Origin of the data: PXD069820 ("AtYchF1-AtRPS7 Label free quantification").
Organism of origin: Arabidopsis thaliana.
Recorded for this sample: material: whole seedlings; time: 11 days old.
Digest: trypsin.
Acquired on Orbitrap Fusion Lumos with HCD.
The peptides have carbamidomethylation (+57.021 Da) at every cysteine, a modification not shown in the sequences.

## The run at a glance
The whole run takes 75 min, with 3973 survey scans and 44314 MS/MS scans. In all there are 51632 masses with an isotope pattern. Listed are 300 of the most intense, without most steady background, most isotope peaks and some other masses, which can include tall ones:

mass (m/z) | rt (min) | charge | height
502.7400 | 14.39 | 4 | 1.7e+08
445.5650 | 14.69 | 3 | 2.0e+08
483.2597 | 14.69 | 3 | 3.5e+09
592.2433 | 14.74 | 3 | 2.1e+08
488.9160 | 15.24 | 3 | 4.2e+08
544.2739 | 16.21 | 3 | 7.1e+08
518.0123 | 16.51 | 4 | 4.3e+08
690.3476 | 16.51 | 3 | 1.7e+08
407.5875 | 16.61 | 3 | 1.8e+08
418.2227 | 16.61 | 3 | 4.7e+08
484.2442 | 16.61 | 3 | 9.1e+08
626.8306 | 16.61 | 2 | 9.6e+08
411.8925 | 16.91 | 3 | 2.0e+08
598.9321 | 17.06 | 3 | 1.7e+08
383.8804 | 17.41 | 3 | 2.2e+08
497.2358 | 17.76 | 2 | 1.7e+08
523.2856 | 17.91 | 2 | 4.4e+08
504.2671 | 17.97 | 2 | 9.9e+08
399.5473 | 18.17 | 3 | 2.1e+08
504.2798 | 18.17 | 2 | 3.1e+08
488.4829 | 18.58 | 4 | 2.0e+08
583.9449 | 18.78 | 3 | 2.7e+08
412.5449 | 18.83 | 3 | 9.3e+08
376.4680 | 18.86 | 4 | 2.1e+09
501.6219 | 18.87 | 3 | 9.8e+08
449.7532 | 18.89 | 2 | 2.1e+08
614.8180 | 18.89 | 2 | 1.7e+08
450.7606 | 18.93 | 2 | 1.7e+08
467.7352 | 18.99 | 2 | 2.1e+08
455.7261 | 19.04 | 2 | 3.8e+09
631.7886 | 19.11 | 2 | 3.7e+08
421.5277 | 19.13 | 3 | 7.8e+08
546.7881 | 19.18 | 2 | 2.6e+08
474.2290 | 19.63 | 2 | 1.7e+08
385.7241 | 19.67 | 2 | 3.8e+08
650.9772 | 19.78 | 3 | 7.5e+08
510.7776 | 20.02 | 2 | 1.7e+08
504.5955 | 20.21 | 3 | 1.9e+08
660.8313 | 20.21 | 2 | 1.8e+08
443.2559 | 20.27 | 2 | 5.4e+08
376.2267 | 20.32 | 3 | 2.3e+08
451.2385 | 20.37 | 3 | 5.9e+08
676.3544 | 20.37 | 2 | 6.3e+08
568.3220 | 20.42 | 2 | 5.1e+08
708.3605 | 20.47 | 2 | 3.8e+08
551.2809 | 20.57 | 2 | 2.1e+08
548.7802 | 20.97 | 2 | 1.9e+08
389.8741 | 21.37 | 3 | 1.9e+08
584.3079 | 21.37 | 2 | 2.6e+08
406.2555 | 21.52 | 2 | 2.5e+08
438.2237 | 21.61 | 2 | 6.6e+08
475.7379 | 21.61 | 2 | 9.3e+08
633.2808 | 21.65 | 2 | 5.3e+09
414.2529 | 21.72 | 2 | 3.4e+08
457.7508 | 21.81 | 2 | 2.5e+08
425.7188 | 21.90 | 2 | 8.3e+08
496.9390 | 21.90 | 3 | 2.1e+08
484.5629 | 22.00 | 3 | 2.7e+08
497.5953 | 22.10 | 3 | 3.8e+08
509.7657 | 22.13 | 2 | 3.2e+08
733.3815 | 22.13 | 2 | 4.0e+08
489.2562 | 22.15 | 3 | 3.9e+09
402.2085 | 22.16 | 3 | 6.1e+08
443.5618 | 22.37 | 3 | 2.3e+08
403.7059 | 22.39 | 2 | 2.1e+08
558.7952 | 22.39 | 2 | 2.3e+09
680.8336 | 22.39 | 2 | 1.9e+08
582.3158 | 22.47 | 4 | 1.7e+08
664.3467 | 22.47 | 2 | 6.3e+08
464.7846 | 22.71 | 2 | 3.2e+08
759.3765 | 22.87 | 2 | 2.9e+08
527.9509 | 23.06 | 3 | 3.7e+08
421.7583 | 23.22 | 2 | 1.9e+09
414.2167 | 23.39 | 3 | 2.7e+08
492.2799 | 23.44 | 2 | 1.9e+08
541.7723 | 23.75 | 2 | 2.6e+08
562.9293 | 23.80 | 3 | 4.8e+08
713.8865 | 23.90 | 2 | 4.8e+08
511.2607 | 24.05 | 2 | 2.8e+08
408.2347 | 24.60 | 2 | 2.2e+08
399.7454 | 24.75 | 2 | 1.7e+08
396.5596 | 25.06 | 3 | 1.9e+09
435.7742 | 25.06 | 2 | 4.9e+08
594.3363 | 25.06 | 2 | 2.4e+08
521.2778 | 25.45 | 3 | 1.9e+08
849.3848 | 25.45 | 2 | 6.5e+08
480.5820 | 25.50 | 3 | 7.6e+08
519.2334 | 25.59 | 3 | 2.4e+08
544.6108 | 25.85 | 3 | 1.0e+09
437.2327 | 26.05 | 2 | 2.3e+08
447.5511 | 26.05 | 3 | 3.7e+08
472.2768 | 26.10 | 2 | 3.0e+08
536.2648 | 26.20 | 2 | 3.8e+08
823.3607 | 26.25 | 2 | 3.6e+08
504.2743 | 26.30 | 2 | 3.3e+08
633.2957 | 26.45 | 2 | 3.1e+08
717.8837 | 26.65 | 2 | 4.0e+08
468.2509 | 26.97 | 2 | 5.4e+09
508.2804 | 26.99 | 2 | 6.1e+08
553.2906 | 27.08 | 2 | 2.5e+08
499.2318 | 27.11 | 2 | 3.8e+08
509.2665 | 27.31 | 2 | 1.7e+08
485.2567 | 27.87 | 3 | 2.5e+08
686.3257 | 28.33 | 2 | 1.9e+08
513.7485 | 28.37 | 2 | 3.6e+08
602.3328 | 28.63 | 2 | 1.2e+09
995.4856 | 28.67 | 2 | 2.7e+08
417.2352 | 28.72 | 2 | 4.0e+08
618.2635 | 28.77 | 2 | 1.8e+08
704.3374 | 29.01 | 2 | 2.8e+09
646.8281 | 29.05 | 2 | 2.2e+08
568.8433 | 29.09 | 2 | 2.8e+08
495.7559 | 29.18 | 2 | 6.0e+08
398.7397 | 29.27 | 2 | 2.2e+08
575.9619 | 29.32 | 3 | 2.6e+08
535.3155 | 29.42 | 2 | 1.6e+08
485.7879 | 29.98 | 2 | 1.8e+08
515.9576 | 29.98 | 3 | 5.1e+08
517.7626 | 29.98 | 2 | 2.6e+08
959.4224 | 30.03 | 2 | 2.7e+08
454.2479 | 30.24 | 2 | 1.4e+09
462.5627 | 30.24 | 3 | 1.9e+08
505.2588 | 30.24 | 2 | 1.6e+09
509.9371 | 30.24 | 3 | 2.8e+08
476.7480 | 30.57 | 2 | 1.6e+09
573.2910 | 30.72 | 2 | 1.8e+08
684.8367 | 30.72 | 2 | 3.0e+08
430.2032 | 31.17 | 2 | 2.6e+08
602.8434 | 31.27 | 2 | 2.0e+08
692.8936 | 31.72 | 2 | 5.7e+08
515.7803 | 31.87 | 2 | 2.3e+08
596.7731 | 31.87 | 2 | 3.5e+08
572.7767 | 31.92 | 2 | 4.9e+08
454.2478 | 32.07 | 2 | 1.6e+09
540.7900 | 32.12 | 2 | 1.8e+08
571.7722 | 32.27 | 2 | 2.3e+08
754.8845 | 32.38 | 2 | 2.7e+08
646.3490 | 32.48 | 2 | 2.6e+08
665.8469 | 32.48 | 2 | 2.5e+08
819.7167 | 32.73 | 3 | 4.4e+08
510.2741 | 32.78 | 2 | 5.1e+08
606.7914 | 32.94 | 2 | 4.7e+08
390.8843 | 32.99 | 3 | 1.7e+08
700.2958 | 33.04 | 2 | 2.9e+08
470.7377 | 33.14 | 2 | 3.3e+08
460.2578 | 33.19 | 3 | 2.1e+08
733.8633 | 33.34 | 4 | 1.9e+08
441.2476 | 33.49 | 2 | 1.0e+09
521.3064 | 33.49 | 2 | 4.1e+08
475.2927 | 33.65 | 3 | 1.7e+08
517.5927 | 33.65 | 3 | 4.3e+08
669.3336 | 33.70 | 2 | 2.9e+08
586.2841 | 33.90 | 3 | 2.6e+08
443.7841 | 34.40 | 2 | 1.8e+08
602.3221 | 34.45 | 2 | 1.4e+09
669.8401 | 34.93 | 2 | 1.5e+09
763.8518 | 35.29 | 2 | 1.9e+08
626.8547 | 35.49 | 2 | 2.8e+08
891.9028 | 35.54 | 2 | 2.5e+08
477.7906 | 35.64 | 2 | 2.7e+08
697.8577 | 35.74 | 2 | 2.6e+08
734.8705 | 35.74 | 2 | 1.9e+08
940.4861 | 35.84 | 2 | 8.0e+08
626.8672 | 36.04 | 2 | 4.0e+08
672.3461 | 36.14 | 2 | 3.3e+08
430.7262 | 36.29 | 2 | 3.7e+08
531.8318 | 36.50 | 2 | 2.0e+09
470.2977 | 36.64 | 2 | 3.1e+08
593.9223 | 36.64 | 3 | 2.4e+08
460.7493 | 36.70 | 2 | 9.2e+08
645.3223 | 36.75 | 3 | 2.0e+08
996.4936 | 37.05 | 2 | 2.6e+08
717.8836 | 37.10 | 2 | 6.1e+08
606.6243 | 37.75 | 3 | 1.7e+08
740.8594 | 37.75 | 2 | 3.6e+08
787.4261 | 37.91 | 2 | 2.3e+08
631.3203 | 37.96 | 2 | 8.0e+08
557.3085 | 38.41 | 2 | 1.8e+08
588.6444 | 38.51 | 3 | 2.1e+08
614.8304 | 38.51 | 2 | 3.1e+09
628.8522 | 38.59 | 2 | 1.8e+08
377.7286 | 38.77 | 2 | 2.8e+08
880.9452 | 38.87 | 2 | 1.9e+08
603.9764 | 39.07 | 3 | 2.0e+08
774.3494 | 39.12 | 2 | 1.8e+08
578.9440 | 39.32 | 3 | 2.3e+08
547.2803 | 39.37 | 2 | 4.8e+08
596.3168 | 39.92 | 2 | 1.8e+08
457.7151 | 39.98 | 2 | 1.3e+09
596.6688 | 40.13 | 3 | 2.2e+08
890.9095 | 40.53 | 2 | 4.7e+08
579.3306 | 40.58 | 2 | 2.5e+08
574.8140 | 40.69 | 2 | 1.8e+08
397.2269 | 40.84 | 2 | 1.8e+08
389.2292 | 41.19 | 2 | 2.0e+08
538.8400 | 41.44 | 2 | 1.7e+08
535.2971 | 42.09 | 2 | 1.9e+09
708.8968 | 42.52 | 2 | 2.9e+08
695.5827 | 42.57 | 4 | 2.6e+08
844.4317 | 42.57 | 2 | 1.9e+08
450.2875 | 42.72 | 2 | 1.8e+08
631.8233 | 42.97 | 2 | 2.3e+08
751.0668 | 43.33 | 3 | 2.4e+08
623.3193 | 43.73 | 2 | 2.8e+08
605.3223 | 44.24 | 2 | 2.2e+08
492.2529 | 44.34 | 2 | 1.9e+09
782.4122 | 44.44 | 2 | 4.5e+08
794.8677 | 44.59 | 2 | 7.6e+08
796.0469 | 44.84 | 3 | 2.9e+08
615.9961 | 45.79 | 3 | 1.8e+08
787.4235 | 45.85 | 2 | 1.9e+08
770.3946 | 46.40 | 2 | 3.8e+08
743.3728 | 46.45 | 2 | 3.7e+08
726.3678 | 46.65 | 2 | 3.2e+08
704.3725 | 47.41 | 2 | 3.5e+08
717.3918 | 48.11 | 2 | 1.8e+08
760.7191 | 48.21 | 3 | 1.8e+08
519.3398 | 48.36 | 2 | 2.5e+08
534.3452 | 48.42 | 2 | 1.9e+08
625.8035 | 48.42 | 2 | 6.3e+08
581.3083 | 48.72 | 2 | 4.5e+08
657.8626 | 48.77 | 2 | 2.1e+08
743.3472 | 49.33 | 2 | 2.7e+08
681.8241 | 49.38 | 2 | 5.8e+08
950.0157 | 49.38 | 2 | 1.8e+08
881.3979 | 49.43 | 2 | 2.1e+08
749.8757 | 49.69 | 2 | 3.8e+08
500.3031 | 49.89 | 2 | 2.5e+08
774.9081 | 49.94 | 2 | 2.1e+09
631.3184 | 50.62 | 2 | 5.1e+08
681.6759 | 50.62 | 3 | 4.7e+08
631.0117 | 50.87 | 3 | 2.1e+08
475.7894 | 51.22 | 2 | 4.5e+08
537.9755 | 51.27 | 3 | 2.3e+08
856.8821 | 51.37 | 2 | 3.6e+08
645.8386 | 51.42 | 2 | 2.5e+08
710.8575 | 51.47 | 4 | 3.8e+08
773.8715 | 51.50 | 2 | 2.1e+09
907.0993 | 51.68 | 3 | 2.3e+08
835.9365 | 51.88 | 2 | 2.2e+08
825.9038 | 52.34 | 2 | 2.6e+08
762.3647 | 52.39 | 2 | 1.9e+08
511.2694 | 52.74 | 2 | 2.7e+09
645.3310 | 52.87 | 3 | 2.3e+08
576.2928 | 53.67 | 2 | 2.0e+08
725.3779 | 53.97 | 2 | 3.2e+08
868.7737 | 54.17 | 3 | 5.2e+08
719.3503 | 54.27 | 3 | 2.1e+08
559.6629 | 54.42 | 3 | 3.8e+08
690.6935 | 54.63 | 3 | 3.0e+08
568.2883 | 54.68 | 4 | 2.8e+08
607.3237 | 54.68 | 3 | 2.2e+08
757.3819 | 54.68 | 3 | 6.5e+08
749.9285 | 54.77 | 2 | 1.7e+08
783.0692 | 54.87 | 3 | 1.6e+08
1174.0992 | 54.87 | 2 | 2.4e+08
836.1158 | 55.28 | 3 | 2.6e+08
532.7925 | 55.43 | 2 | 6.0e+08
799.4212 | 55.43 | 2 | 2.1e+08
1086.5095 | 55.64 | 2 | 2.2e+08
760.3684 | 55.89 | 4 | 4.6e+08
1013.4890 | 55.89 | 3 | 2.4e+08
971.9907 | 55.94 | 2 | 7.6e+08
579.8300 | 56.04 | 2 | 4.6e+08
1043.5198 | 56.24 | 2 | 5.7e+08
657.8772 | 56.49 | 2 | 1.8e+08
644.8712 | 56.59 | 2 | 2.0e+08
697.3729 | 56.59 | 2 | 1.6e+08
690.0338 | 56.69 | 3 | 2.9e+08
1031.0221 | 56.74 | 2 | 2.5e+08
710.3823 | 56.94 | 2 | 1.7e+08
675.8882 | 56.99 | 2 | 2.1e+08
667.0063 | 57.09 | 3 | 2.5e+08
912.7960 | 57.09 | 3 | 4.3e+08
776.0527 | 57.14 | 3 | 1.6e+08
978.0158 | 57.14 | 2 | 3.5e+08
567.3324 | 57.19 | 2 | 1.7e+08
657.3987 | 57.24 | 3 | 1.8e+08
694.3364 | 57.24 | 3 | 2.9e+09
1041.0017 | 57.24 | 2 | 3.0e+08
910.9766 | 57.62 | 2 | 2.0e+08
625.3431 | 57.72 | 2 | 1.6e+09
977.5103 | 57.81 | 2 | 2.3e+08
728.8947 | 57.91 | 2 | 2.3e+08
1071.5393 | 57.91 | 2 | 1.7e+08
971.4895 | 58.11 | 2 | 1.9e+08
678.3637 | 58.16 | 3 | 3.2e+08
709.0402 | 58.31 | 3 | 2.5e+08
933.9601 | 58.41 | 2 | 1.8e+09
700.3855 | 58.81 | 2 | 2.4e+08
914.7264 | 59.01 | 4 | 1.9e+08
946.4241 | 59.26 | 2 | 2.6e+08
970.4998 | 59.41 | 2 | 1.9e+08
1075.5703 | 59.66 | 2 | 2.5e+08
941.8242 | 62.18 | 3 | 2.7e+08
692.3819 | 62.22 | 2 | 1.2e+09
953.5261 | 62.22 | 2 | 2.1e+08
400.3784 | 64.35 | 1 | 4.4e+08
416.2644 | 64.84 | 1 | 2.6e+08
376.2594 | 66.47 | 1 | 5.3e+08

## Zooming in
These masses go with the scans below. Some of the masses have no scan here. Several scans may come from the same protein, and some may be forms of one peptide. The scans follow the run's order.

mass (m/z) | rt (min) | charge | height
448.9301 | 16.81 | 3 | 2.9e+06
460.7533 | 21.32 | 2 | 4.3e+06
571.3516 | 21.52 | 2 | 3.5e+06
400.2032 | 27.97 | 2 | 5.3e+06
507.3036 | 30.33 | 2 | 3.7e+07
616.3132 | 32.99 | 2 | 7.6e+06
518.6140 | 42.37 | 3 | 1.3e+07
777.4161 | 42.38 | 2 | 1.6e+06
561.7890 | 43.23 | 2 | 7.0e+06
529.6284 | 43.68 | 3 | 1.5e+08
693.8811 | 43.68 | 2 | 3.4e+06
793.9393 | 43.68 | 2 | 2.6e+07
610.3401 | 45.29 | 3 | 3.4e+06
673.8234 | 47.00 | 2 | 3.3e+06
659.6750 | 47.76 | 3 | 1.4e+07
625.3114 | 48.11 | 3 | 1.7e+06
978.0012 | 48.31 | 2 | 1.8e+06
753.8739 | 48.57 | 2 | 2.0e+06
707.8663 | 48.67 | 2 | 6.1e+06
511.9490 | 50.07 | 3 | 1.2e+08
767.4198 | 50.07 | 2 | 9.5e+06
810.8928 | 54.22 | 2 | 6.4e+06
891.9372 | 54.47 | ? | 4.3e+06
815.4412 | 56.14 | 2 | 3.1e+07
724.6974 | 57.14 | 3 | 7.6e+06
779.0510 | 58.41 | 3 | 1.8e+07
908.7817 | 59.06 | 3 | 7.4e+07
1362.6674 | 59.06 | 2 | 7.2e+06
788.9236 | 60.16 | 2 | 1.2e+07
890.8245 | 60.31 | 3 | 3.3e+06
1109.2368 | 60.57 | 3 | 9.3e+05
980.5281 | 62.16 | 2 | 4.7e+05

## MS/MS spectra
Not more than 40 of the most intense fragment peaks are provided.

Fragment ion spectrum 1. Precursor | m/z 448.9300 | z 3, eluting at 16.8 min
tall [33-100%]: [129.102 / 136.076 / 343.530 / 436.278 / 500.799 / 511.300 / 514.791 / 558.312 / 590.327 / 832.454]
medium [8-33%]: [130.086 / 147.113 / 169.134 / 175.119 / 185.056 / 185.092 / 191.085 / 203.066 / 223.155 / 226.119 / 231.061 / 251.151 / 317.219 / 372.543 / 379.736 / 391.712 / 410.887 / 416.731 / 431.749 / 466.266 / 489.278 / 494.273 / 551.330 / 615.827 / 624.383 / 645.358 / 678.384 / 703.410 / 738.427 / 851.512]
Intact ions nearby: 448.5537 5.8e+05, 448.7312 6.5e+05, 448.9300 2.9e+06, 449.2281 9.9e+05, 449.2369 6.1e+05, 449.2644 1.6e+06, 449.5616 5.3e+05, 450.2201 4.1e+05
Candidate sequences:
1. DKHILNLGHGIK, confident
Labelled peaks: y1-H2O at 129.102 | y1-NH3 at 130.086 | y1 at 147.113 | b2-H2O at 226.119 | y3 at 317.219 | b4 at 494.273 | y5 at 511.300 | b9²⁺ at 514.791 | y10²⁺ at 551.330 | b5-NH3 at 590.327 | y6 at 624.383 | y7 at 738.427 | y8 at 851.512

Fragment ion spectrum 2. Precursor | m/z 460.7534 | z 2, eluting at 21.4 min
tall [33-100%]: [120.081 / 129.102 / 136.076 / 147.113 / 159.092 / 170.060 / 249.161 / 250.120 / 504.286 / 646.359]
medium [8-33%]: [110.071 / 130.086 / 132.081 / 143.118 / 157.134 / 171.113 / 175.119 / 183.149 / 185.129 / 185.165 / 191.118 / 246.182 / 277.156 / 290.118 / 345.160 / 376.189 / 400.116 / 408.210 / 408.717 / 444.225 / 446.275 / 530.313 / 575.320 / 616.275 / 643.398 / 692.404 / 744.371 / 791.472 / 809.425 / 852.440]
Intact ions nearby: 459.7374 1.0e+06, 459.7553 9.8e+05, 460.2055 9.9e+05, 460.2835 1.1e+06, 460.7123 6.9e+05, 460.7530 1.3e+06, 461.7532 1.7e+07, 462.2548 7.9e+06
Candidate sequences:
1. NYLHFVK, confident
Labelled peaks: immonium H at 110.071 | immonium F at 120.081 | y1-H2O at 129.102 | y1-NH3 at 130.086 | immonium Y at 136.076 | y1 at 147.113 | y2 at 246.182 | a2 at 250.120 | y4 at 530.313 | y5 at 643.398

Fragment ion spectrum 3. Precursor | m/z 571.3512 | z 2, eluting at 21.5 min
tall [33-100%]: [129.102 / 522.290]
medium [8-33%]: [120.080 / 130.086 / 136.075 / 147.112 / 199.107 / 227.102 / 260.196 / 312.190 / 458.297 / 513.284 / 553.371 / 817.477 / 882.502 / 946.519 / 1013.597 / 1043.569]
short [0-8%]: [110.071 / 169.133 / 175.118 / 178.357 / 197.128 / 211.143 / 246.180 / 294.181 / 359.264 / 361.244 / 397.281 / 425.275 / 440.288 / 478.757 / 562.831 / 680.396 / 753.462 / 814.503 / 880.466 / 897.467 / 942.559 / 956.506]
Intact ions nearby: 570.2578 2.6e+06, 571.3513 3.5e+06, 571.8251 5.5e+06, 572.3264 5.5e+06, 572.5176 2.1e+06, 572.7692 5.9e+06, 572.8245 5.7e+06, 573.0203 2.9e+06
Candidate sequences:
1. KAQLQLAEIK, confident
Labelled peaks: y1-H2O at 129.102 | y1-NH3 at 130.086 | y1 at 147.112 | y2 at 260.196 | parent-NH3²⁺ at 562.831 | b7 at 753.462 | y7 at 814.503 | b8 at 882.502 | y8 at 942.559 | y9 at 1013.597
Looks chimeric with: VPEGTNSVLVK, charge 2, m/z 571.82; its peaks: b2 at 197.128 | y2 at 246.180 | y3 at 359.264 | y8 at 817.477 | b9 at 897.467 | y9 at 946.519 | y10 at 1043.569

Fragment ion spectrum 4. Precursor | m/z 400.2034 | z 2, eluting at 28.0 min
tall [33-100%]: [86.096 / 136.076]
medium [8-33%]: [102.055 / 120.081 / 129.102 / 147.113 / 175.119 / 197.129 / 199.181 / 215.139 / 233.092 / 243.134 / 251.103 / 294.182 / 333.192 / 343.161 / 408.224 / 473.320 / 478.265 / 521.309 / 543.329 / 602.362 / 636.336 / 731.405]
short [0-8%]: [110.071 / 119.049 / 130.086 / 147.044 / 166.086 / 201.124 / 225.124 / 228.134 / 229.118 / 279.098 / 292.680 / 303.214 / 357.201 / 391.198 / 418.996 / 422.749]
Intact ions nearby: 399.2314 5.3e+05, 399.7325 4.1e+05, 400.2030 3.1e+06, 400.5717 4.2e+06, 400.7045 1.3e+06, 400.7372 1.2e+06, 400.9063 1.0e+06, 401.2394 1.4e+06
Candidate sequences:
1. VEGGYFK, tentative
2. YSAYAPK, doubtful
Labelled peaks (best match): immonium E at 102.055 | immonium F at 120.081 | y1-H2O at 129.102 | y1-NH3 at 130.086 | immonium Y at 136.076 | y1 at 147.113 | a2 at 201.124 | b2 at 229.118 | y2 at 294.182 | b4 at 343.161 | parent-H2O²⁺ at 391.198

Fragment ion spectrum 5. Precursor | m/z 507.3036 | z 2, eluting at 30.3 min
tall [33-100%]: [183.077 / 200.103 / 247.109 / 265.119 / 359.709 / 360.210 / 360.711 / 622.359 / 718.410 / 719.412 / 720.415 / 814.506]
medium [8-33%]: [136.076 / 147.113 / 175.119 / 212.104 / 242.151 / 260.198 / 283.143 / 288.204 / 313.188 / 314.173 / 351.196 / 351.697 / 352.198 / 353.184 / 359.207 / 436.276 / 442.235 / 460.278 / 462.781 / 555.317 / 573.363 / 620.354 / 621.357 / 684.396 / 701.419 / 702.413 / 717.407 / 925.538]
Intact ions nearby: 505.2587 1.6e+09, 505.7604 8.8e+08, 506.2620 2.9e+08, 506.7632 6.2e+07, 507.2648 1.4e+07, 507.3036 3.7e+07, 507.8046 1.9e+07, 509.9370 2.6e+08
Relative to scan 3, this peptide measures about 128.10 Da lighter. The peaks in common include that scan's y1, y2 and y7.
Candidate sequences:
1. AQLQLAEIK, confident
Labelled peaks: y1 at 147.113 | b2-NH3 at 183.077 | b2 at 200.103 | y2 at 260.198 | b3 at 313.188 | internal LAE at 314.173 | y4 at 460.278 | y8-H2O²⁺ at 462.781 | y5 at 573.363 | y6-NH3 at 684.396 | y6 at 701.419 | y7 at 814.506 | y8-NH3 at 925.538

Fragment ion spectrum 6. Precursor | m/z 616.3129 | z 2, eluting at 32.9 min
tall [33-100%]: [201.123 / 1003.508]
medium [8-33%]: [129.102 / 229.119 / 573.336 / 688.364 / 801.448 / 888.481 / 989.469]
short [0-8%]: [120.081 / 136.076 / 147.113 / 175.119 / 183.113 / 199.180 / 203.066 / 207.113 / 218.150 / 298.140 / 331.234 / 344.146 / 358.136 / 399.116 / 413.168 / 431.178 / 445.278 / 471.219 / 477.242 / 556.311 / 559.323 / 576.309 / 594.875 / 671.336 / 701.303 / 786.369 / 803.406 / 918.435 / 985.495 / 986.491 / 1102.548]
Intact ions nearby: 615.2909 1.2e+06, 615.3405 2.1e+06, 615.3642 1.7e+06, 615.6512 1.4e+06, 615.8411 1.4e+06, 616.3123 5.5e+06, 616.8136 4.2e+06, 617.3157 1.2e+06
Candidate sequences:
1. DLDSLDQNLAK, tentative
2. DIDSLDQNLAK, tentative
Labelled peaks (best match): y1-H2O at 129.102 | y1 at 147.113 | a2 at 201.123 | internal DS at 203.066 | y2 at 218.150 | b2 at 229.119 | y3 at 331.234 | b3 at 344.146 | internal DQN at 358.136 | b4-H2O at 413.168 | b4 at 431.178 | y4 at 445.278 | internal LDQN at 471.219 | y5-NH3 at 556.311 | y5 at 573.336 | y6-NH3 at 671.336 | y6 at 688.364 | y7 at 801.448 | y8 at 888.481 | y9-H2O at 985.495 | y9-H2O iso1 at 986.491 | y9 at 1003.508

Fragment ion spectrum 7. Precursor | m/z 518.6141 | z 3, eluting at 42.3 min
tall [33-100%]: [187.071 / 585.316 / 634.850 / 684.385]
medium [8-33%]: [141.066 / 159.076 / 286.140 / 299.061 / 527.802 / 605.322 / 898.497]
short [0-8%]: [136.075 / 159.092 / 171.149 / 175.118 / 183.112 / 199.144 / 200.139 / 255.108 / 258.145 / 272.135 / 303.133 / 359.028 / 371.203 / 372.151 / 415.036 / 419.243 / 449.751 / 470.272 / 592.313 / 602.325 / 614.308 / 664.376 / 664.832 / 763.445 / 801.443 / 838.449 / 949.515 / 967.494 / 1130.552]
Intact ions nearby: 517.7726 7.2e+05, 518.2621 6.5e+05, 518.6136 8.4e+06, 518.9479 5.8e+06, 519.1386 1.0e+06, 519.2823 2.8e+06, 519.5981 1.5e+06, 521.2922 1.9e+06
Candidate sequences:
1. GEVVDRPPVWLMR, confident
Labelled peaks: a2 at 159.076 | immonium W at 159.092 | internal VV-CO at 171.149 | y1 at 175.118 | b2 at 187.071 | internal VV at 199.144 | a3 at 258.145 | internal DR at 272.135 | b3 at 286.140 | internal VDR at 371.203 | y3 at 419.243 | y7²⁺ at 449.751 | internal VVDR at 470.272 | y8²⁺ at 527.802 | y9²⁺ at 585.316 | y4 at 605.322 | y10²⁺ at 634.850 | y11²⁺ at 684.385 | y6 at 801.443 | y7 at 898.497 | b9 at 949.515

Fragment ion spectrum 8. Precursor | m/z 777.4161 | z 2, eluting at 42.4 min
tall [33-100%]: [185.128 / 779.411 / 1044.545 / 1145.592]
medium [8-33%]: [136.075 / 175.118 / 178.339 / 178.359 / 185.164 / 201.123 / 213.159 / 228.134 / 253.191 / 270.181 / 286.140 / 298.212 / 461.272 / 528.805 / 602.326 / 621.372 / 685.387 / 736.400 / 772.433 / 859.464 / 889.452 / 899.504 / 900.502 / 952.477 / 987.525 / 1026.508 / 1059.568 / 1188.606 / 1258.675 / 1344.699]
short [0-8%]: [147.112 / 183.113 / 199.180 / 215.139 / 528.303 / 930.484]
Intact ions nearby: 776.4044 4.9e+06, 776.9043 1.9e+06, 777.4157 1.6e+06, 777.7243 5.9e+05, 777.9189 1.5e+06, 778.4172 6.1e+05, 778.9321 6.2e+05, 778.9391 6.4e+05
Candidate sequences:
1. GEVVDRPPVWLMR, tentative
Labelled peaks: y1 at 175.118 | b3 at 286.140

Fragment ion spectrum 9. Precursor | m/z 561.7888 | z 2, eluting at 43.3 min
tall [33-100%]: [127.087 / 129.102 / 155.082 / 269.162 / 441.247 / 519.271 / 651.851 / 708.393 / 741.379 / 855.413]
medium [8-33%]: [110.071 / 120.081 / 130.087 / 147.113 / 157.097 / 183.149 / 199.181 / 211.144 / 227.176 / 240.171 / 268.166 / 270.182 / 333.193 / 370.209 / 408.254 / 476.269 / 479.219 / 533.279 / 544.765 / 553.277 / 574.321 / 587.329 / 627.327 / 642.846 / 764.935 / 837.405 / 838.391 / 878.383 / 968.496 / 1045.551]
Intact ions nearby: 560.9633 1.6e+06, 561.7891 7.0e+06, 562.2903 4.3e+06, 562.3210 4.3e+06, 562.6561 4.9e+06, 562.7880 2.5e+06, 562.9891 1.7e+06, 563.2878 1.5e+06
Candidate sequences:
1. GPLNNWATHL, confident
Labelled peaks: immonium H at 110.071 | a2 at 127.087 | b2 at 155.082 | internal PL-CO at 183.149 | internal PL at 211.144 | a3 at 240.171 | b3 at 268.166 | y2 at 269.162 | y3 at 370.209 | y4 at 441.247 | y9²⁺ at 533.279 | parent-NH3²⁺ at 553.277 | y5 at 627.327 | y7-NH3 at 838.391 | y7 at 855.413 | y8 at 968.496

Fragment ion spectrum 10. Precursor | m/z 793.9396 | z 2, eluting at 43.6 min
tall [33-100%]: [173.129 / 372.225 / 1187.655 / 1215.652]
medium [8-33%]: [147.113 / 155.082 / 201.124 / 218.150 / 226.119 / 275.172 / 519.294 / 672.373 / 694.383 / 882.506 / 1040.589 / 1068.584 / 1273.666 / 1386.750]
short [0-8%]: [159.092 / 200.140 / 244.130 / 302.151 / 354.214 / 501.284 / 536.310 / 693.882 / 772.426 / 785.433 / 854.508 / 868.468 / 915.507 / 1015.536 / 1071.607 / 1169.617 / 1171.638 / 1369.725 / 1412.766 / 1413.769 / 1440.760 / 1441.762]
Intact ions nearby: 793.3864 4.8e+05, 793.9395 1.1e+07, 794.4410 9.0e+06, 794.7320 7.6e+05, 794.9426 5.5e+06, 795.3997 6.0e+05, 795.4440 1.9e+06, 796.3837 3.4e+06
Candidate sequences:
1. TVISDRPLWFPGAK, confident
Labelled peaks: y1 at 147.113 | internal PG at 155.082 | immonium W at 159.092 | a2 at 173.129 | y2-H2O at 200.140 | b2 at 201.124 | y2 at 218.150 | internal PGA at 226.119 | y3 at 275.172 | internal FPG at 302.151 | y4-H2O at 354.214 | y4 at 372.225 | y5 at 519.294 | y9²⁺ at 536.310 | b6 at 672.373 | y12²⁺ at 693.882 | y12²⁺ iso1 at 694.383 | parent-NH3²⁺ at 785.433 | a8 at 854.508 | b8 at 882.506 | y8 at 915.507 | a9 at 1040.589 | b9 at 1068.584 | y9 at 1071.607 | y10-NH3 at 1169.617 | a10 at 1187.655 | b10 at 1215.652 | y11 at 1273.666 | b12 at 1369.725 | y12 at 1386.750 | a13 at 1412.766 | a13 iso1 at 1413.769 | b13 at 1440.760 | b13 iso1 at 1441.762

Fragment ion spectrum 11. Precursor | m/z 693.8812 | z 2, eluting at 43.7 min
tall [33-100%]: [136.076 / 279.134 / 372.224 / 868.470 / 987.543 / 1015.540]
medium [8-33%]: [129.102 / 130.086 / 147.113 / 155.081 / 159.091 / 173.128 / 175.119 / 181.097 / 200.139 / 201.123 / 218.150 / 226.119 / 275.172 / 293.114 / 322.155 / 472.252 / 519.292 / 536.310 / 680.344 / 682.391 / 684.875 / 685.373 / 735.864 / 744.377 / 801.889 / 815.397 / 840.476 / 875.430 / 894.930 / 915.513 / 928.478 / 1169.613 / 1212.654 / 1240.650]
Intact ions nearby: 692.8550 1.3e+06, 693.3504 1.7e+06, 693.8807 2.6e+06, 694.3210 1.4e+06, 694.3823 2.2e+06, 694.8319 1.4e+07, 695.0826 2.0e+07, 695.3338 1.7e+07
Relative to scan 10, this peptide measures about 200.12 Da lighter. The two peak together, so the shorter may have broken off the longer in the ion source. Shared peaks include scan 10's y1, y2, y3, y4, y5, y8 and y9²⁺. Moved by the same mass: scan 10's b6 to 472.252 (b4 here), b8 to 682.391 (b6 here), b9 to 868.470 (b7 here), b10 to 1015.540 (b8 here), b12 to 1169.613 (b10 here).
Candidate sequences:
1. ISDRPLWFPGAK, confident
Labelled peaks: y1-H2O at 129.102 | y1-NH3 at 130.086 | y1 at 147.113 | internal PG at 155.081 | immonium W at 159.091 | a2 at 173.128 | y2-H2O at 200.139 | b2 at 201.123 | y2 at 218.150 | internal PGA at 226.119 | y3 at 275.172 | y4 at 372.224 | b4 at 472.252 | y5 at 519.292 | y9²⁺ at 536.310 | b6 at 682.391 | parent-H2O²⁺ at 684.875 | parent-NH3²⁺ at 685.373 | a7 at 840.476 | b7 at 868.470 | y8 at 915.513 | a8 at 987.543 | b8 at 1015.540 | b10 at 1169.613 | a11 at 1212.654 | b11 at 1240.650

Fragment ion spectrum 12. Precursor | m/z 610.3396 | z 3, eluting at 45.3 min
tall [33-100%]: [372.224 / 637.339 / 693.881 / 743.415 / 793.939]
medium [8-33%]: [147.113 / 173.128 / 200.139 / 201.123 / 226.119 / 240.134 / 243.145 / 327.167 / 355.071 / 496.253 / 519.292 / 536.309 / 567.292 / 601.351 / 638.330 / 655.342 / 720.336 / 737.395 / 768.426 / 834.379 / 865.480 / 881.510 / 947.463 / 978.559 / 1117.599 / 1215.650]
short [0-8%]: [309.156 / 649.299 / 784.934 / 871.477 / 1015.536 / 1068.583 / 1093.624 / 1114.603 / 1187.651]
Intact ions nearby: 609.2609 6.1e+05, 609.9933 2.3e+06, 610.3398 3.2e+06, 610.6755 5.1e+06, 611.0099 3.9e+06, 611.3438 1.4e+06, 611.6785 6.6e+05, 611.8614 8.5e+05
Compared with scan 10, the neutral mass is about 242.13 Da heavier. The peaks in common include that scan's y1, y4, y5, y9²⁺ and y12²⁺.
Candidate sequences:
1. AK(carb)TVISDRPLWFPGAK, leaning
2. (carb)-AKTVISDRPLWFPGAK, doubtful
Labelled peaks (best match): y1 at 147.113 | y2-H2O at 200.139 | y2-NH3 at 201.123 | b2-NH3 at 226.119 | b2 at 243.145 | b3-NH3 at 327.167 | y4 at 372.224 | y5 at 519.292 | y9²⁺ at 536.309 | y11²⁺ at 637.339 | y12²⁺ at 693.881 | y13²⁺ at 743.415 | y14-H2O²⁺ at 784.934 | y14²⁺ at 793.939

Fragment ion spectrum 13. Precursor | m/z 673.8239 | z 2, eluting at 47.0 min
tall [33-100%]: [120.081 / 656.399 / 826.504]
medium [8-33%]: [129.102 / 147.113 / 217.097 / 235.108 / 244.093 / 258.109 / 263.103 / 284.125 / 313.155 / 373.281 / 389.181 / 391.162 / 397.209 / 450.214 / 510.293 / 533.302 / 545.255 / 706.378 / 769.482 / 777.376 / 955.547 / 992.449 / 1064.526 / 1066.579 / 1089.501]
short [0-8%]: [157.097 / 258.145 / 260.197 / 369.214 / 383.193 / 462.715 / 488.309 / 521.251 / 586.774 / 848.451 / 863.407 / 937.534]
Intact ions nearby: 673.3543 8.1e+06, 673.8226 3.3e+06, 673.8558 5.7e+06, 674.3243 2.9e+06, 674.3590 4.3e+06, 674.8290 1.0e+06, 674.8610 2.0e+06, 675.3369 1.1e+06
Candidate sequences:
1. VGTPEENVAHFF, confident
Labelled peaks: immonium F at 120.081 | a2 at 129.102 | b2 at 157.097 | b3 at 258.145 | y2 at 313.155 | y3 at 450.214 | y4 at 521.251 | y9²⁺ at 545.255 | y10-H2O²⁺ at 586.774 | y7 at 863.407 | y8 at 992.449 | y9 at 1089.501

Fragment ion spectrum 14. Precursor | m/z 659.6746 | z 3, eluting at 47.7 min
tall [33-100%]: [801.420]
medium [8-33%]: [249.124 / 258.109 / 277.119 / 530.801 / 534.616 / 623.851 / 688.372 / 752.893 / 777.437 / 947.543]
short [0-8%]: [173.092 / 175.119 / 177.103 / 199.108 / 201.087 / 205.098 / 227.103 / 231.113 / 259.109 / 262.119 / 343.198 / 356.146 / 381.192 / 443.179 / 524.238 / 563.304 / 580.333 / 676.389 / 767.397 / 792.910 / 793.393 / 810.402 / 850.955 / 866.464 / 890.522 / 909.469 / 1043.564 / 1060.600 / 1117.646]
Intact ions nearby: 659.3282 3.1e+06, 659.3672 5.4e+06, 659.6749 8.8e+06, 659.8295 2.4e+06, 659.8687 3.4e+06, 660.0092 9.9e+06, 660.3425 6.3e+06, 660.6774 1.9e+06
Candidate sequences:
1. EFVPEESVPYVGEALRR, confident
Labelled peaks: y1 at 175.119 | internal PE-CO at 199.108 | internal PE at 227.103 | a2 at 249.124 | b2-H2O at 259.109 | b2 at 277.119 | internal PEE at 356.146 | internal PEES at 443.179 | y9²⁺ at 530.801 | y14³⁺ at 534.616 | y10²⁺ at 580.333 | y11²⁺ at 623.851 | y12²⁺ at 688.372 | y13²⁺ at 752.893 | y14-NH3²⁺ at 792.910 | y14²⁺ at 801.420 | y15²⁺ at 850.955 | y9-NH3 at 1043.564 | y9 at 1060.600
Looks chimeric with: AEGLGLTLSSLEK, charge 2, m/z 659.37; its peaks: b2 at 201.087 | b3 at 258.109 | y5 at 563.304 | y6 at 676.389 | y7 at 777.437 | y8 at 890.522 | y9 at 947.543 | y11 at 1117.646

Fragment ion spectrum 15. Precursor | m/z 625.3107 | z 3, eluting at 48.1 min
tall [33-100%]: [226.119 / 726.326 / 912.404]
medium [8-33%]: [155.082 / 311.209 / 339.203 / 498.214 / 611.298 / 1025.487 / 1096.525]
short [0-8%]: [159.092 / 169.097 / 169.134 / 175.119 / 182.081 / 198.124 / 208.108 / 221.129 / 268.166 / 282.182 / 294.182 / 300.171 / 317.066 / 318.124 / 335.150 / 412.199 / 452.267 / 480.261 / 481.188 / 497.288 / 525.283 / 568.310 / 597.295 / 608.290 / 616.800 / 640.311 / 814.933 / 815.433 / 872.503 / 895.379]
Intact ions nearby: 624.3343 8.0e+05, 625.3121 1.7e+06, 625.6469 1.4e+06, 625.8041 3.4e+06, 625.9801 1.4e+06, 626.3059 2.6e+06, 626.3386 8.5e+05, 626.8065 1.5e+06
Candidate sequences:
1. GPLNNWATHLSDPLHTT, tentative
Labelled peaks: b2 at 155.082 | immonium W at 159.092 | b3 at 268.166 | y5 at 568.310

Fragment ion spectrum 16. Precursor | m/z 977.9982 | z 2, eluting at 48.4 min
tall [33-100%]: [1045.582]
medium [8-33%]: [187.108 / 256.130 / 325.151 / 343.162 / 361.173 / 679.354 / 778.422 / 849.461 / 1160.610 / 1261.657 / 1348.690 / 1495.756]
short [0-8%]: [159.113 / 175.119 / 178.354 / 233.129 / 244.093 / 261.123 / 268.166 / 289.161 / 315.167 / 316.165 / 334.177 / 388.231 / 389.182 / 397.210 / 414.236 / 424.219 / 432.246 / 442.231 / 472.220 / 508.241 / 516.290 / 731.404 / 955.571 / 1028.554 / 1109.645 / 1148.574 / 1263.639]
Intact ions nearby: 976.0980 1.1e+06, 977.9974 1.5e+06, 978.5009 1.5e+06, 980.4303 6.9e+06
Candidate sequences:
1. VSSSVFSTDPVAVYQVNR, confident
Labelled peaks: a2 at 159.113 | y1 at 175.119 | b2 at 187.108 | b3-H2O at 256.130 | internal PVA at 268.166 | y2 at 289.161 | internal SVF-H2O at 316.165 | internal SVF at 334.177 | b4-H2O at 343.162 | b4 at 361.173 | y3 at 388.231 | b5-H2O at 442.231 | y4 at 516.290 | y5 at 679.354 | y6 at 778.422 | y7 at 849.461 | y9-NH3 at 1028.554 | y9 at 1045.582 | y10 at 1160.610 | y11 at 1261.657 | y12 at 1348.690 | y13 at 1495.756

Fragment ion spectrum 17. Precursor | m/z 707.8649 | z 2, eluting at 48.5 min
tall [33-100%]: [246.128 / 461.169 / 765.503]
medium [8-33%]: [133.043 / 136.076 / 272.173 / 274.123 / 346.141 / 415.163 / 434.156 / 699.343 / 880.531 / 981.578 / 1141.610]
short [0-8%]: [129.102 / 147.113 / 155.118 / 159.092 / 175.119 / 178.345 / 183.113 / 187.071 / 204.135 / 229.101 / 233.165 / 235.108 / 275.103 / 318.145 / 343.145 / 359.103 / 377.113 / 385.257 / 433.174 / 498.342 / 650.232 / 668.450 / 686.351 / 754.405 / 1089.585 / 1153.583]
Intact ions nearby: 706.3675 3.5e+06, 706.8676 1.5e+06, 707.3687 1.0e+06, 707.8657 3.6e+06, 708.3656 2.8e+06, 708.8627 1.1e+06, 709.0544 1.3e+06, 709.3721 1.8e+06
Candidate sequences:
1. CLCTDPGLLLPR, confident
Labelled peaks: a1 at 133.043 | y1 at 175.119 | a2 at 246.128 | y2 at 272.173 | b2 at 274.123 | internal CTD-H2O at 359.103 | internal CTD at 377.113 | y3 at 385.257 | b3 at 434.156 | y4 at 498.342 | b5 at 650.232 | y6 at 668.450 | y7 at 765.503 | y8 at 880.531 | y9 at 981.578 | y10 at 1141.610

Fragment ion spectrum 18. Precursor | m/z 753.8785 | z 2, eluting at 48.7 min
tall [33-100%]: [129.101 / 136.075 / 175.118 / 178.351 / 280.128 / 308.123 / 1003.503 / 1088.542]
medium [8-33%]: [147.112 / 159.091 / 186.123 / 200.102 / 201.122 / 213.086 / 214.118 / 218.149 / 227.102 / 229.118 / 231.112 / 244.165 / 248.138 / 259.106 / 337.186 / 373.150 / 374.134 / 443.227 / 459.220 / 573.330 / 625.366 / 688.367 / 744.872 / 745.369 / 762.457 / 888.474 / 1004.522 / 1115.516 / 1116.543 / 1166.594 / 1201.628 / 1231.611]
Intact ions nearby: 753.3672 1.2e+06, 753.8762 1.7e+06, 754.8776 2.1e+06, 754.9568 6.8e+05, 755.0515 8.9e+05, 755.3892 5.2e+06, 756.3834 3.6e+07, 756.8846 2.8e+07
Candidate sequences:
1. QFDLDSLDQNLAK, tentative
2. QFDIDSLDQNLAK, tentative
Labelled peaks (best match): y1-H2O at 129.101 | y1 at 147.112 | y2-NH3 at 201.122 | y2 at 218.149 | a2 at 248.138 | b2-NH3 at 259.106 | b3-H2O at 373.150 | b3-NH3 at 374.134 | y5 at 573.330 | y6 at 688.367 | parent-H2O²⁺ at 744.872 | parent-NH3²⁺ at 745.369 | y8 at 888.474 | y9 at 1003.503 | y11 at 1231.611

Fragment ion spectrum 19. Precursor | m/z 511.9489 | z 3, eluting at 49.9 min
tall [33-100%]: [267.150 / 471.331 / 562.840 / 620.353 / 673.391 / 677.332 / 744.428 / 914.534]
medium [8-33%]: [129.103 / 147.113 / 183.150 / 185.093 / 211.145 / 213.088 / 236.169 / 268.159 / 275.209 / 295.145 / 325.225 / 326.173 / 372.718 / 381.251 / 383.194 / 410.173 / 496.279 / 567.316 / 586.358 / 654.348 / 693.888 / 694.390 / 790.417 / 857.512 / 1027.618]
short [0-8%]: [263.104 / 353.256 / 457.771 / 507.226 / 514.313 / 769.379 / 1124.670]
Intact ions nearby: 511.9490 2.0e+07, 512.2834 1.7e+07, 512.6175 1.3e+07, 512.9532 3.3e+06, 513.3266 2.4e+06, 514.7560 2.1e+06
Candidate sequences:
1. FFDPLGLASDPVKK, confident
Labelled peaks: y1-H2O at 129.103 | y1 at 147.113 | internal PL-CO at 183.150 | internal DP-CO at 185.093 | internal PL at 211.145 | internal DP at 213.088 | y4²⁺ at 236.169 | internal FD at 263.104 | a2 at 267.150 | y2 at 275.209 | b2 at 295.145 | internal PVK at 325.225 | internal DPL at 326.173 | y7²⁺ at 372.718 | internal PLGL at 381.251 | internal DPLG at 383.194 | b3 at 410.173 | y9²⁺ at 457.771 | y4 at 471.331 | b4 at 507.226 | y10²⁺ at 514.313 | y11²⁺ at 562.840 | y5 at 586.358 | y12²⁺ at 620.353 | y6 at 673.391 | b6 at 677.332 | y13²⁺ at 693.888 | y13²⁺ iso1 at 694.390 | y7 at 744.428 | b7 at 790.417 | y8 at 857.512 | y9 at 914.534 | y10 at 1027.618 | y11 at 1124.670

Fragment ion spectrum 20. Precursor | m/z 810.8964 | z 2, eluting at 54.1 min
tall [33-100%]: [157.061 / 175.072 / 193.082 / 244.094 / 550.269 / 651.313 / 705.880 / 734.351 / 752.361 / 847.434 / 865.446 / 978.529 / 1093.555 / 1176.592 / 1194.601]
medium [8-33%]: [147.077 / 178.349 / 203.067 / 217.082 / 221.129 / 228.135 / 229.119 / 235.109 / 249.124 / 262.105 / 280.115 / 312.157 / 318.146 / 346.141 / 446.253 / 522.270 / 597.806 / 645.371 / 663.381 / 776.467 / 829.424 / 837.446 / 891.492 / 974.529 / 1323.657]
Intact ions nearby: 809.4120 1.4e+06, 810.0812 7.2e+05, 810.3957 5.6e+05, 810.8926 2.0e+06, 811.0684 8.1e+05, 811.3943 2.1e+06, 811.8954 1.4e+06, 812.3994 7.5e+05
Candidate sequences:
1. SDPLHTTIIDTFSSS, confident
Labelled peaks: a2 at 175.072 | y2 at 193.082 | b2 at 203.067 | internal DT at 217.082 | internal TF-CO at 221.129 | internal ID at 229.119 | internal FS at 235.109 | internal TF at 249.124 | y3-H2O at 262.105 | y3 at 280.115 | a5 at 522.270 | b5 at 550.269 | b11²⁺ at 597.806 | b6 at 651.313 | internal PLHTTI at 663.381 | b7-H2O at 734.351 | b7 at 752.361 | a8 at 837.446 | b8-H2O at 847.434 | b8 at 865.446 | b9 at 978.529 | b10 at 1093.555 | b11-H2O at 1176.592 | b11 at 1194.601 | b12-H2O at 1323.657

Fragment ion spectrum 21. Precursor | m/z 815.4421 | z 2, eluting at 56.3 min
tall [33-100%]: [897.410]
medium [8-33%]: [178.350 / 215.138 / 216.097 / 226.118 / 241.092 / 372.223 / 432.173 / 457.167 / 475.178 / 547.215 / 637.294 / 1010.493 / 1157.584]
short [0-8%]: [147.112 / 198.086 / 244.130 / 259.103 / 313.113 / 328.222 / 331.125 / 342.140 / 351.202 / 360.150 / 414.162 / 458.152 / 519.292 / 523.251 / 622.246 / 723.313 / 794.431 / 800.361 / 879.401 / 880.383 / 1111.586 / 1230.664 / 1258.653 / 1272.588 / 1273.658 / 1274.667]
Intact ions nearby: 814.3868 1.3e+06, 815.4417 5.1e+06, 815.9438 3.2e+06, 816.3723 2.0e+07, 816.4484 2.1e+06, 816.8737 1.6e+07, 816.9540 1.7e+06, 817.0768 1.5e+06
Candidate sequences:
1. (carb)-TVISDRPLWFPGAK, tentative
Labelled peaks: y1 at 147.112 | b2-H2O at 226.118 | b2 at 244.130 | y4 at 372.223 | y5 at 519.292 | b9 at 1111.586 | a10 at 1230.664 | b10 at 1258.653 | y11 at 1273.658 | y11 iso1 at 1274.667

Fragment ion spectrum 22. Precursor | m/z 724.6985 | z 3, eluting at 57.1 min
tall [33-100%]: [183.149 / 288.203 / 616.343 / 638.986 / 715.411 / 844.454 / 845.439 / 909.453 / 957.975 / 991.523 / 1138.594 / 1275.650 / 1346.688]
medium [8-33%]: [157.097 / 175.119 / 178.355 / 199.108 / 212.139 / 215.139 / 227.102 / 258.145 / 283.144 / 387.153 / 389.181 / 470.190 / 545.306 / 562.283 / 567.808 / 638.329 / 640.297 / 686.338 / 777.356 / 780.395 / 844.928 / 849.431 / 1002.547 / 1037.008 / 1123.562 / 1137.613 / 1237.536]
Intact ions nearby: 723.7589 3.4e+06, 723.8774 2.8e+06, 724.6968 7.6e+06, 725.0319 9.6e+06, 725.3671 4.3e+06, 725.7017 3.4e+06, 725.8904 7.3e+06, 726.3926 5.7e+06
Compared with scan 13, this peptide measures about 825.44 Da heavier. Shared peaks include that scan's b2 and b3. Shifted by that mass, divided by the ion's charge: that scan's y2 to 1138.594 (y9 here), y3 to 1275.650 (y10 here), y4 to 1346.688 (y11 here), y9²⁺ to 957.975 (y16²⁺ here).
Candidate sequences:
1. VGTPEENVAHFFEVAQEIR, confident
Labelled peaks: b2 at 157.097 | y1 at 175.119 | internal TP at 199.108 | internal PE at 227.102 | b3 at 258.145 | y2 at 288.203 | internal PEEN at 470.190 | y4 at 545.306 | y5 at 616.343 | y10²⁺ at 638.329 | y16³⁺ at 638.986 | internal PEENVA at 640.297 | y6 at 715.411 | y7 at 844.454 | y14²⁺ at 844.928 | y15²⁺ at 909.453 | y16²⁺ at 957.975 | y8 at 991.523 | y18²⁺ at 1037.008 | y9 at 1138.594 | y10 at 1275.650 | y11 at 1346.688

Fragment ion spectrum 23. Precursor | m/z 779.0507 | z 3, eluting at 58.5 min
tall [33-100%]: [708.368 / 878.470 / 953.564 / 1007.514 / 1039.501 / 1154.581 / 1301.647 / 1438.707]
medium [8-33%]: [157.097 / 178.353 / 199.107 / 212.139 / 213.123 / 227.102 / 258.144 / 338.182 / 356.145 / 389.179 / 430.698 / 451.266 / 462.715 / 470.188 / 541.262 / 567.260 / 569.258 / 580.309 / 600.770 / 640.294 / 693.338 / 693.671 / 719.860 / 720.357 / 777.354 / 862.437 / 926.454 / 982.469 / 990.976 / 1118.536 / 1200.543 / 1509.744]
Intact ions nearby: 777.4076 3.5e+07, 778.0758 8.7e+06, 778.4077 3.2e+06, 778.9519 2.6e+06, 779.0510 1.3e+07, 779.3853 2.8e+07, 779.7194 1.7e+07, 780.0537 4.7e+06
Against scan 22, the neutral mass is about 163.06 Da heavier. Recurring here: scan 22's b2 and b3. Shifted by that mass: that scan's y1 to 338.182 (y2 here), y2 to 451.266 (y3 here), y4 to 708.368 (y5 here), y6 to 878.470 (y7 here), y7 to 1007.514 (y8 here).
Candidate sequences:
1. VGTPEENVAHFFEVAQEIRY, confident
Labelled peaks: b2 at 157.097 | internal TP at 199.107 | internal PE at 227.102 | b3 at 258.144 | y2 at 338.182 | internal PEE at 356.145 | y3 at 451.266 | internal PEEN at 470.188 | internal PEENV at 569.258 | y4 at 580.309 | internal PEENVA at 640.294 | y17³⁺ at 693.338 | y17³⁺ iso1 at 693.671 | y5 at 708.368 | y11²⁺ at 719.860 | y11²⁺ iso1 at 720.357 | y7 at 878.470 | y15²⁺ at 926.454 | y16-NH3²⁺ at 982.469 | y16²⁺ at 990.976 | y8 at 1007.514 | y17²⁺ at 1039.501 | y19²⁺ at 1118.536 | y9 at 1154.581 | y10 at 1301.647 | y11 at 1438.707 | y12 at 1509.744

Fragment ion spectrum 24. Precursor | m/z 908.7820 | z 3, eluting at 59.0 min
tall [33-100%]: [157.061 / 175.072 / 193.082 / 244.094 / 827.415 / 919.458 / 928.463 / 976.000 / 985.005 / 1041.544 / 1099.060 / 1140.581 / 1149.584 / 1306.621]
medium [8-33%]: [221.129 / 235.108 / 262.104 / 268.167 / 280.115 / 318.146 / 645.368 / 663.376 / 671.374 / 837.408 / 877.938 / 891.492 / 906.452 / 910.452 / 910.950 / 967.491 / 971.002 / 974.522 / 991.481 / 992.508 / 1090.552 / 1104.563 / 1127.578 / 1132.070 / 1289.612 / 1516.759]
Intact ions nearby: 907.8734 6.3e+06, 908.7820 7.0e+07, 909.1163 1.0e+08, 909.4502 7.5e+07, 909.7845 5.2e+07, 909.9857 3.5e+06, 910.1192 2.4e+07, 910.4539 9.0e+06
Compared with scan 20, this peptide measures about 1103.55 Da heavier. Recurring here: that scan's y2 and y3. Moved by the same mass, divided by the ion's charge: that scan's b2 to 1306.621 (b12 here), b11²⁺ to 1149.584 (b21²⁺ here).
Candidate sequences:
1. GPLNNWATHLSDPLHTTIIDTFSSS, confident
Labelled peaks: y2-H2O at 175.072 | y2 at 193.082 | internal FS at 235.108 | y3-H2O at 262.104 | b3 at 268.167 | y3 at 280.115 | b15²⁺ at 827.415 | b16²⁺ at 877.938 | b17-H2O²⁺ at 919.458 | b17²⁺ at 928.463 | b18-H2O²⁺ at 976.000 | b18²⁺ at 985.005 | b9 at 991.481 | b19²⁺ at 1041.544 | b20-NH3²⁺ at 1090.552 | b20²⁺ at 1099.060 | b10 at 1104.563 | b21-H2O²⁺ at 1140.581 | b21²⁺ at 1149.584 | b12 at 1306.621 | b14 at 1516.759

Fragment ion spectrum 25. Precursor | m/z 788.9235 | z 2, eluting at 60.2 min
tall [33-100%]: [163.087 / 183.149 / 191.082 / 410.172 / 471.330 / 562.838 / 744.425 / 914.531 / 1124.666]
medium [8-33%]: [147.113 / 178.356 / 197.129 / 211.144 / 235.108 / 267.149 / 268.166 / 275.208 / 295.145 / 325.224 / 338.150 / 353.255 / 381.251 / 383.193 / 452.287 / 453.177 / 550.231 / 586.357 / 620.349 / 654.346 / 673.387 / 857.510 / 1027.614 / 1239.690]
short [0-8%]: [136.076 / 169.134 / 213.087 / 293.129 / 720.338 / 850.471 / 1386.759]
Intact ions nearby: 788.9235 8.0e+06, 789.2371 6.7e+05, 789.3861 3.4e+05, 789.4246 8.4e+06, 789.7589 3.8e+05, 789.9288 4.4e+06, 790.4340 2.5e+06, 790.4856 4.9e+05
Compared with scan 19, this peptide measures about 43.01 Da heavier. Shared peaks include scan 19's y6, y7, y8, y9, y10, y11, y11²⁺ and y12²⁺. Shifted by that mass: that scan's b2 to 338.150, b3 to 453.177, b4 to 550.231, b6 to 720.338.
Candidate sequences:
1. (carb)-FFDPLGLASDPVKK, fairly confident
Labelled peaks: y1 at 147.113 | a1 at 163.087 | internal PV-CO at 169.134 | internal PL-CO at 183.149 | b1 at 191.082 | internal PV at 197.129 | internal PL at 211.144 | internal DP at 213.087 | internal PLG at 268.166 | y2 at 275.208 | internal PVK at 325.224 | b2 at 338.150 | internal PLGL at 381.251 | internal DPLG at 383.193 | internal PLGLA at 452.287 | b3 at 453.177 | y4 at 471.330 | b4 at 550.231 | y11²⁺ at 562.838 | y5 at 586.357 | y12²⁺ at 620.349 | y6 at 673.387 | b6 at 720.338 | y7 at 744.425 | y8 at 857.510 | y9 at 914.531 | y10 at 1027.614 | y11 at 1124.666 | y12 at 1239.690 | y13 at 1386.759

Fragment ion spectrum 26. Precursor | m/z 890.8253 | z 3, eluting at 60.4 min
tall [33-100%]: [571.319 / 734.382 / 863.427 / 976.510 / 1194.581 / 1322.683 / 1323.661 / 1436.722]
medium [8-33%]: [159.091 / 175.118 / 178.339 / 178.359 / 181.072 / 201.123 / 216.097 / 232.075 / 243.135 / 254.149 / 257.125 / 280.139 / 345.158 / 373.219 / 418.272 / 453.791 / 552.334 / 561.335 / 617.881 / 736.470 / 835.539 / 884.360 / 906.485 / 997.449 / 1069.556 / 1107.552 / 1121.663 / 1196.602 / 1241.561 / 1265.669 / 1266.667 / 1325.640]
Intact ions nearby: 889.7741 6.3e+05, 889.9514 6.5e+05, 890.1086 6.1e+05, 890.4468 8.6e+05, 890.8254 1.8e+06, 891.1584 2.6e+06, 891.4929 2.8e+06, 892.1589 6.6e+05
Candidate sequences:
1. ALNKPVIVASQLLESMIEYPTPTR, confident
Labelled peaks: y1 at 175.118 | internal SQ at 216.097 | internal LE at 243.135 | b5-NH3²⁺ at 254.149 | y3 at 373.219 | b8²⁺ at 418.272 | b9²⁺ at 453.791 | b11-H2O²⁺ at 552.334 | b11²⁺ at 561.335 | y5 at 571.319 | b12²⁺ at 617.881 | y6 at 734.382 | b7 at 736.470 | b8 at 835.539 | y7 at 863.427 | y8 at 976.510 | y9 at 1107.552 | b11 at 1121.663 | y10 at 1194.581 | y12 at 1436.722
Looks chimeric with: ACLIGPVYPTFWLSR, charge 2, m/z 890.47; its peaks: b2 at 232.075 | b3 at 345.158 | y7 at 906.485 | y10 at 1265.669 | y11 at 1322.683

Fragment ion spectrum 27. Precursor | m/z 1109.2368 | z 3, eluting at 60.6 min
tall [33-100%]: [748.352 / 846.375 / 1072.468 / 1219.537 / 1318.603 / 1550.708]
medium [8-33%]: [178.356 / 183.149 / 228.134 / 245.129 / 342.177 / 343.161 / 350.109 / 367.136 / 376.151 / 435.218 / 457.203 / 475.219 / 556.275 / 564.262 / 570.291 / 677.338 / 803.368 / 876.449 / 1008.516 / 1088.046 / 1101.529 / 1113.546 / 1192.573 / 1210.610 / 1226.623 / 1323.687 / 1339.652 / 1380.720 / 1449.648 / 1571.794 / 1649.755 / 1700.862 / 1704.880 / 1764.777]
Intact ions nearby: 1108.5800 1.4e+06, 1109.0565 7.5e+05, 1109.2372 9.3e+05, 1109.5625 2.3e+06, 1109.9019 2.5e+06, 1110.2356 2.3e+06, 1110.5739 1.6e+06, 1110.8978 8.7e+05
Candidate sequences:
1. LRNEVNNEAAVLGFVGAPFTLSSYVIEGGSSK, fairly confident
Labelled peaks: y5 at 435.218 | b10²⁺ at 556.275 | y6 at 564.262 | y7 at 677.338 | y11 at 1113.546 | b11 at 1210.610 | y12 at 1226.623 | b12 at 1323.687 | b13 at 1380.720 | y15 at 1571.794

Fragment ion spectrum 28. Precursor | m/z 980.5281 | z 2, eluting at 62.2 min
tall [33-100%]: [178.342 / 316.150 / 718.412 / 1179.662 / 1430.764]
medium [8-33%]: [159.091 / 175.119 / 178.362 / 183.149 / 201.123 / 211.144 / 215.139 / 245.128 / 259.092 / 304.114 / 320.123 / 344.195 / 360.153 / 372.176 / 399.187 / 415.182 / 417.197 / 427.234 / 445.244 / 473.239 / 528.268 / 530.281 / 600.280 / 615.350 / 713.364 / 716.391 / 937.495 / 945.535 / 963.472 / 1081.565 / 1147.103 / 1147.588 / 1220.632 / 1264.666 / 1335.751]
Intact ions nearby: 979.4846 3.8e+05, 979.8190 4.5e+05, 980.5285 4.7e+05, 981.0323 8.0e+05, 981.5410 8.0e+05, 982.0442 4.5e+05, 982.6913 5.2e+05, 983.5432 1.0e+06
Candidate sequences:
1. SDILTPLSGMNIPFDIVK, fairly confident
2. SDITLPLSGMNIPFDIVK, doubtful
Labelled peaks (best match): b3 at 316.150 | internal PFD at 360.153 | internal IPFD at 473.239 | b5 at 530.281 | internal PLSGMN at 600.280 | y6 at 718.412 | y8 at 945.535 | y11 at 1220.632 | y13 at 1430.764

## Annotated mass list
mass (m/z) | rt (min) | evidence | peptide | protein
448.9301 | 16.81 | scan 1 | DKHILNLGHGIK | HEME2
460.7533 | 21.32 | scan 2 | NYLHFVK | RPS11C
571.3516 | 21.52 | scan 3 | KAQLQLAEIK | LHCB4.2
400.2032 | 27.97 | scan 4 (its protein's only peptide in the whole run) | VEGGYFK (only a guess) | TBL15, if the peptide is right (rests on one peptide)
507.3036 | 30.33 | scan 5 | AQLQLAEIK | LHCB4.2 (or a close relative)
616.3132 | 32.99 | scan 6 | DLDSLDQNLAK (I or L uncertain) | LHCB4.2 (or a close relative)
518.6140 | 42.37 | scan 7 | GEVVDRPPVWLMR | HEME2
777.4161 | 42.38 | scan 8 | GEVVDRPPVWLMR (uncertain) | HEME2, if the peptide is right
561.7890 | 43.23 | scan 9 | GPLNNWATHL | LHCB4.2 (or a close relative)
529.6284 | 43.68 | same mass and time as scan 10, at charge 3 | TVISDRPLWFPGAK | LHCB4.2
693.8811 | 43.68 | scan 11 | ISDRPLWFPGAK | LHCB4.2
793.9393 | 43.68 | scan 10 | TVISDRPLWFPGAK | LHCB4.2
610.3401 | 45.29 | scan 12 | AK(carb)TVISDRPLWFPGAK (site uncertain) | LHCB4.2
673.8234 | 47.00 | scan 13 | VGTPEENVAHFF | HEME2
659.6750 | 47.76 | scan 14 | EFVPEESVPYVGEALRR | HEME2
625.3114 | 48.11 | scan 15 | GPLNNWATHLSDPLHTT (uncertain) | LHCB4.2 (or a close relative), if the peptide is right
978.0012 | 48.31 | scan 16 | VSSSVFSTDPVAVYQVNR | FLA7
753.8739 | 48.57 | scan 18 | QFDLDSLDQNLAK (I or L uncertain) | LHCB4.2 (or a close relative)
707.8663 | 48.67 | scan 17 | CLCTDPGLLLPR | PKP1
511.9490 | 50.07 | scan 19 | FFDPLGLASDPVKK | LHCB4.2
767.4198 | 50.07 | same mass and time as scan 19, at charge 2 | FFDPLGLASDPVKK | LHCB4.2
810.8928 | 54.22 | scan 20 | SDPLHTTIIDTFSSS | LHCB4.2 (or a close relative)
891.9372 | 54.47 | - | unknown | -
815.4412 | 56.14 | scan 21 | (carb)-TVISDRPLWFPGAK (only a guess) | LHCB4.2, if the peptide is right
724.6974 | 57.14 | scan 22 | VGTPEENVAHFFEVAQEIR | HEME2
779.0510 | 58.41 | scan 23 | VGTPEENVAHFFEVAQEIRY | HEME2
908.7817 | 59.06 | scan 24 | GPLNNWATHLSDPLHTTIIDTFSSS | LHCB4.2 (or a close relative)
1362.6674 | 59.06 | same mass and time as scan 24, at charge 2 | GPLNNWATHLSDPLHTTIIDTFSSS | LHCB4.2 (or a close relative)
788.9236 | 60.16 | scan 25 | (carb)-FFDPLGLASDPVKK | LHCB4.2
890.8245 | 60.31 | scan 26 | ALNKPVIVASQLLESMIEYPTPTR | PKP1
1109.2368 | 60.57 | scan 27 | LRNEVNNEAAVLGFVGAPFTLSSYVIEGGSSK | HEME2
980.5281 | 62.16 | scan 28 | SDILTPLSGMNIPFDIVK | HEME2

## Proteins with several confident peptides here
- Scans 1, 7, 13, 14, 22, 23, 27 and 28: 8 peptides of Uroporphyrinogen decarboxylase 2, chloroplastic (HEME2, O22886). These scans cover residues 62-74, 123-140, 161-209 and 363-394 of its 394 residues. Scan 8 may belong here too.
- Scans 3, 5, 6, 9, 10, 11, 12, 18, 19, 20, 24 and 25: 11 peptides of Chlorophyll a-b binding protein CP29.2, chloroplastic (LHCB4.2, Q9XF88). These scans cover residues 45-60, 88-100, 219-241 and 263-287 of its 287 residues. 6 of the peptides could also come from a close relative. Scans 15 and 21 may belong here too.
- Scans 17 and 26: 2 peptides of Plastidial pyruvate kinase 1, chloroplastic (PKP1, Q9LIK0). These scans cover residues 260-271 and 393-416 of its 596 residues.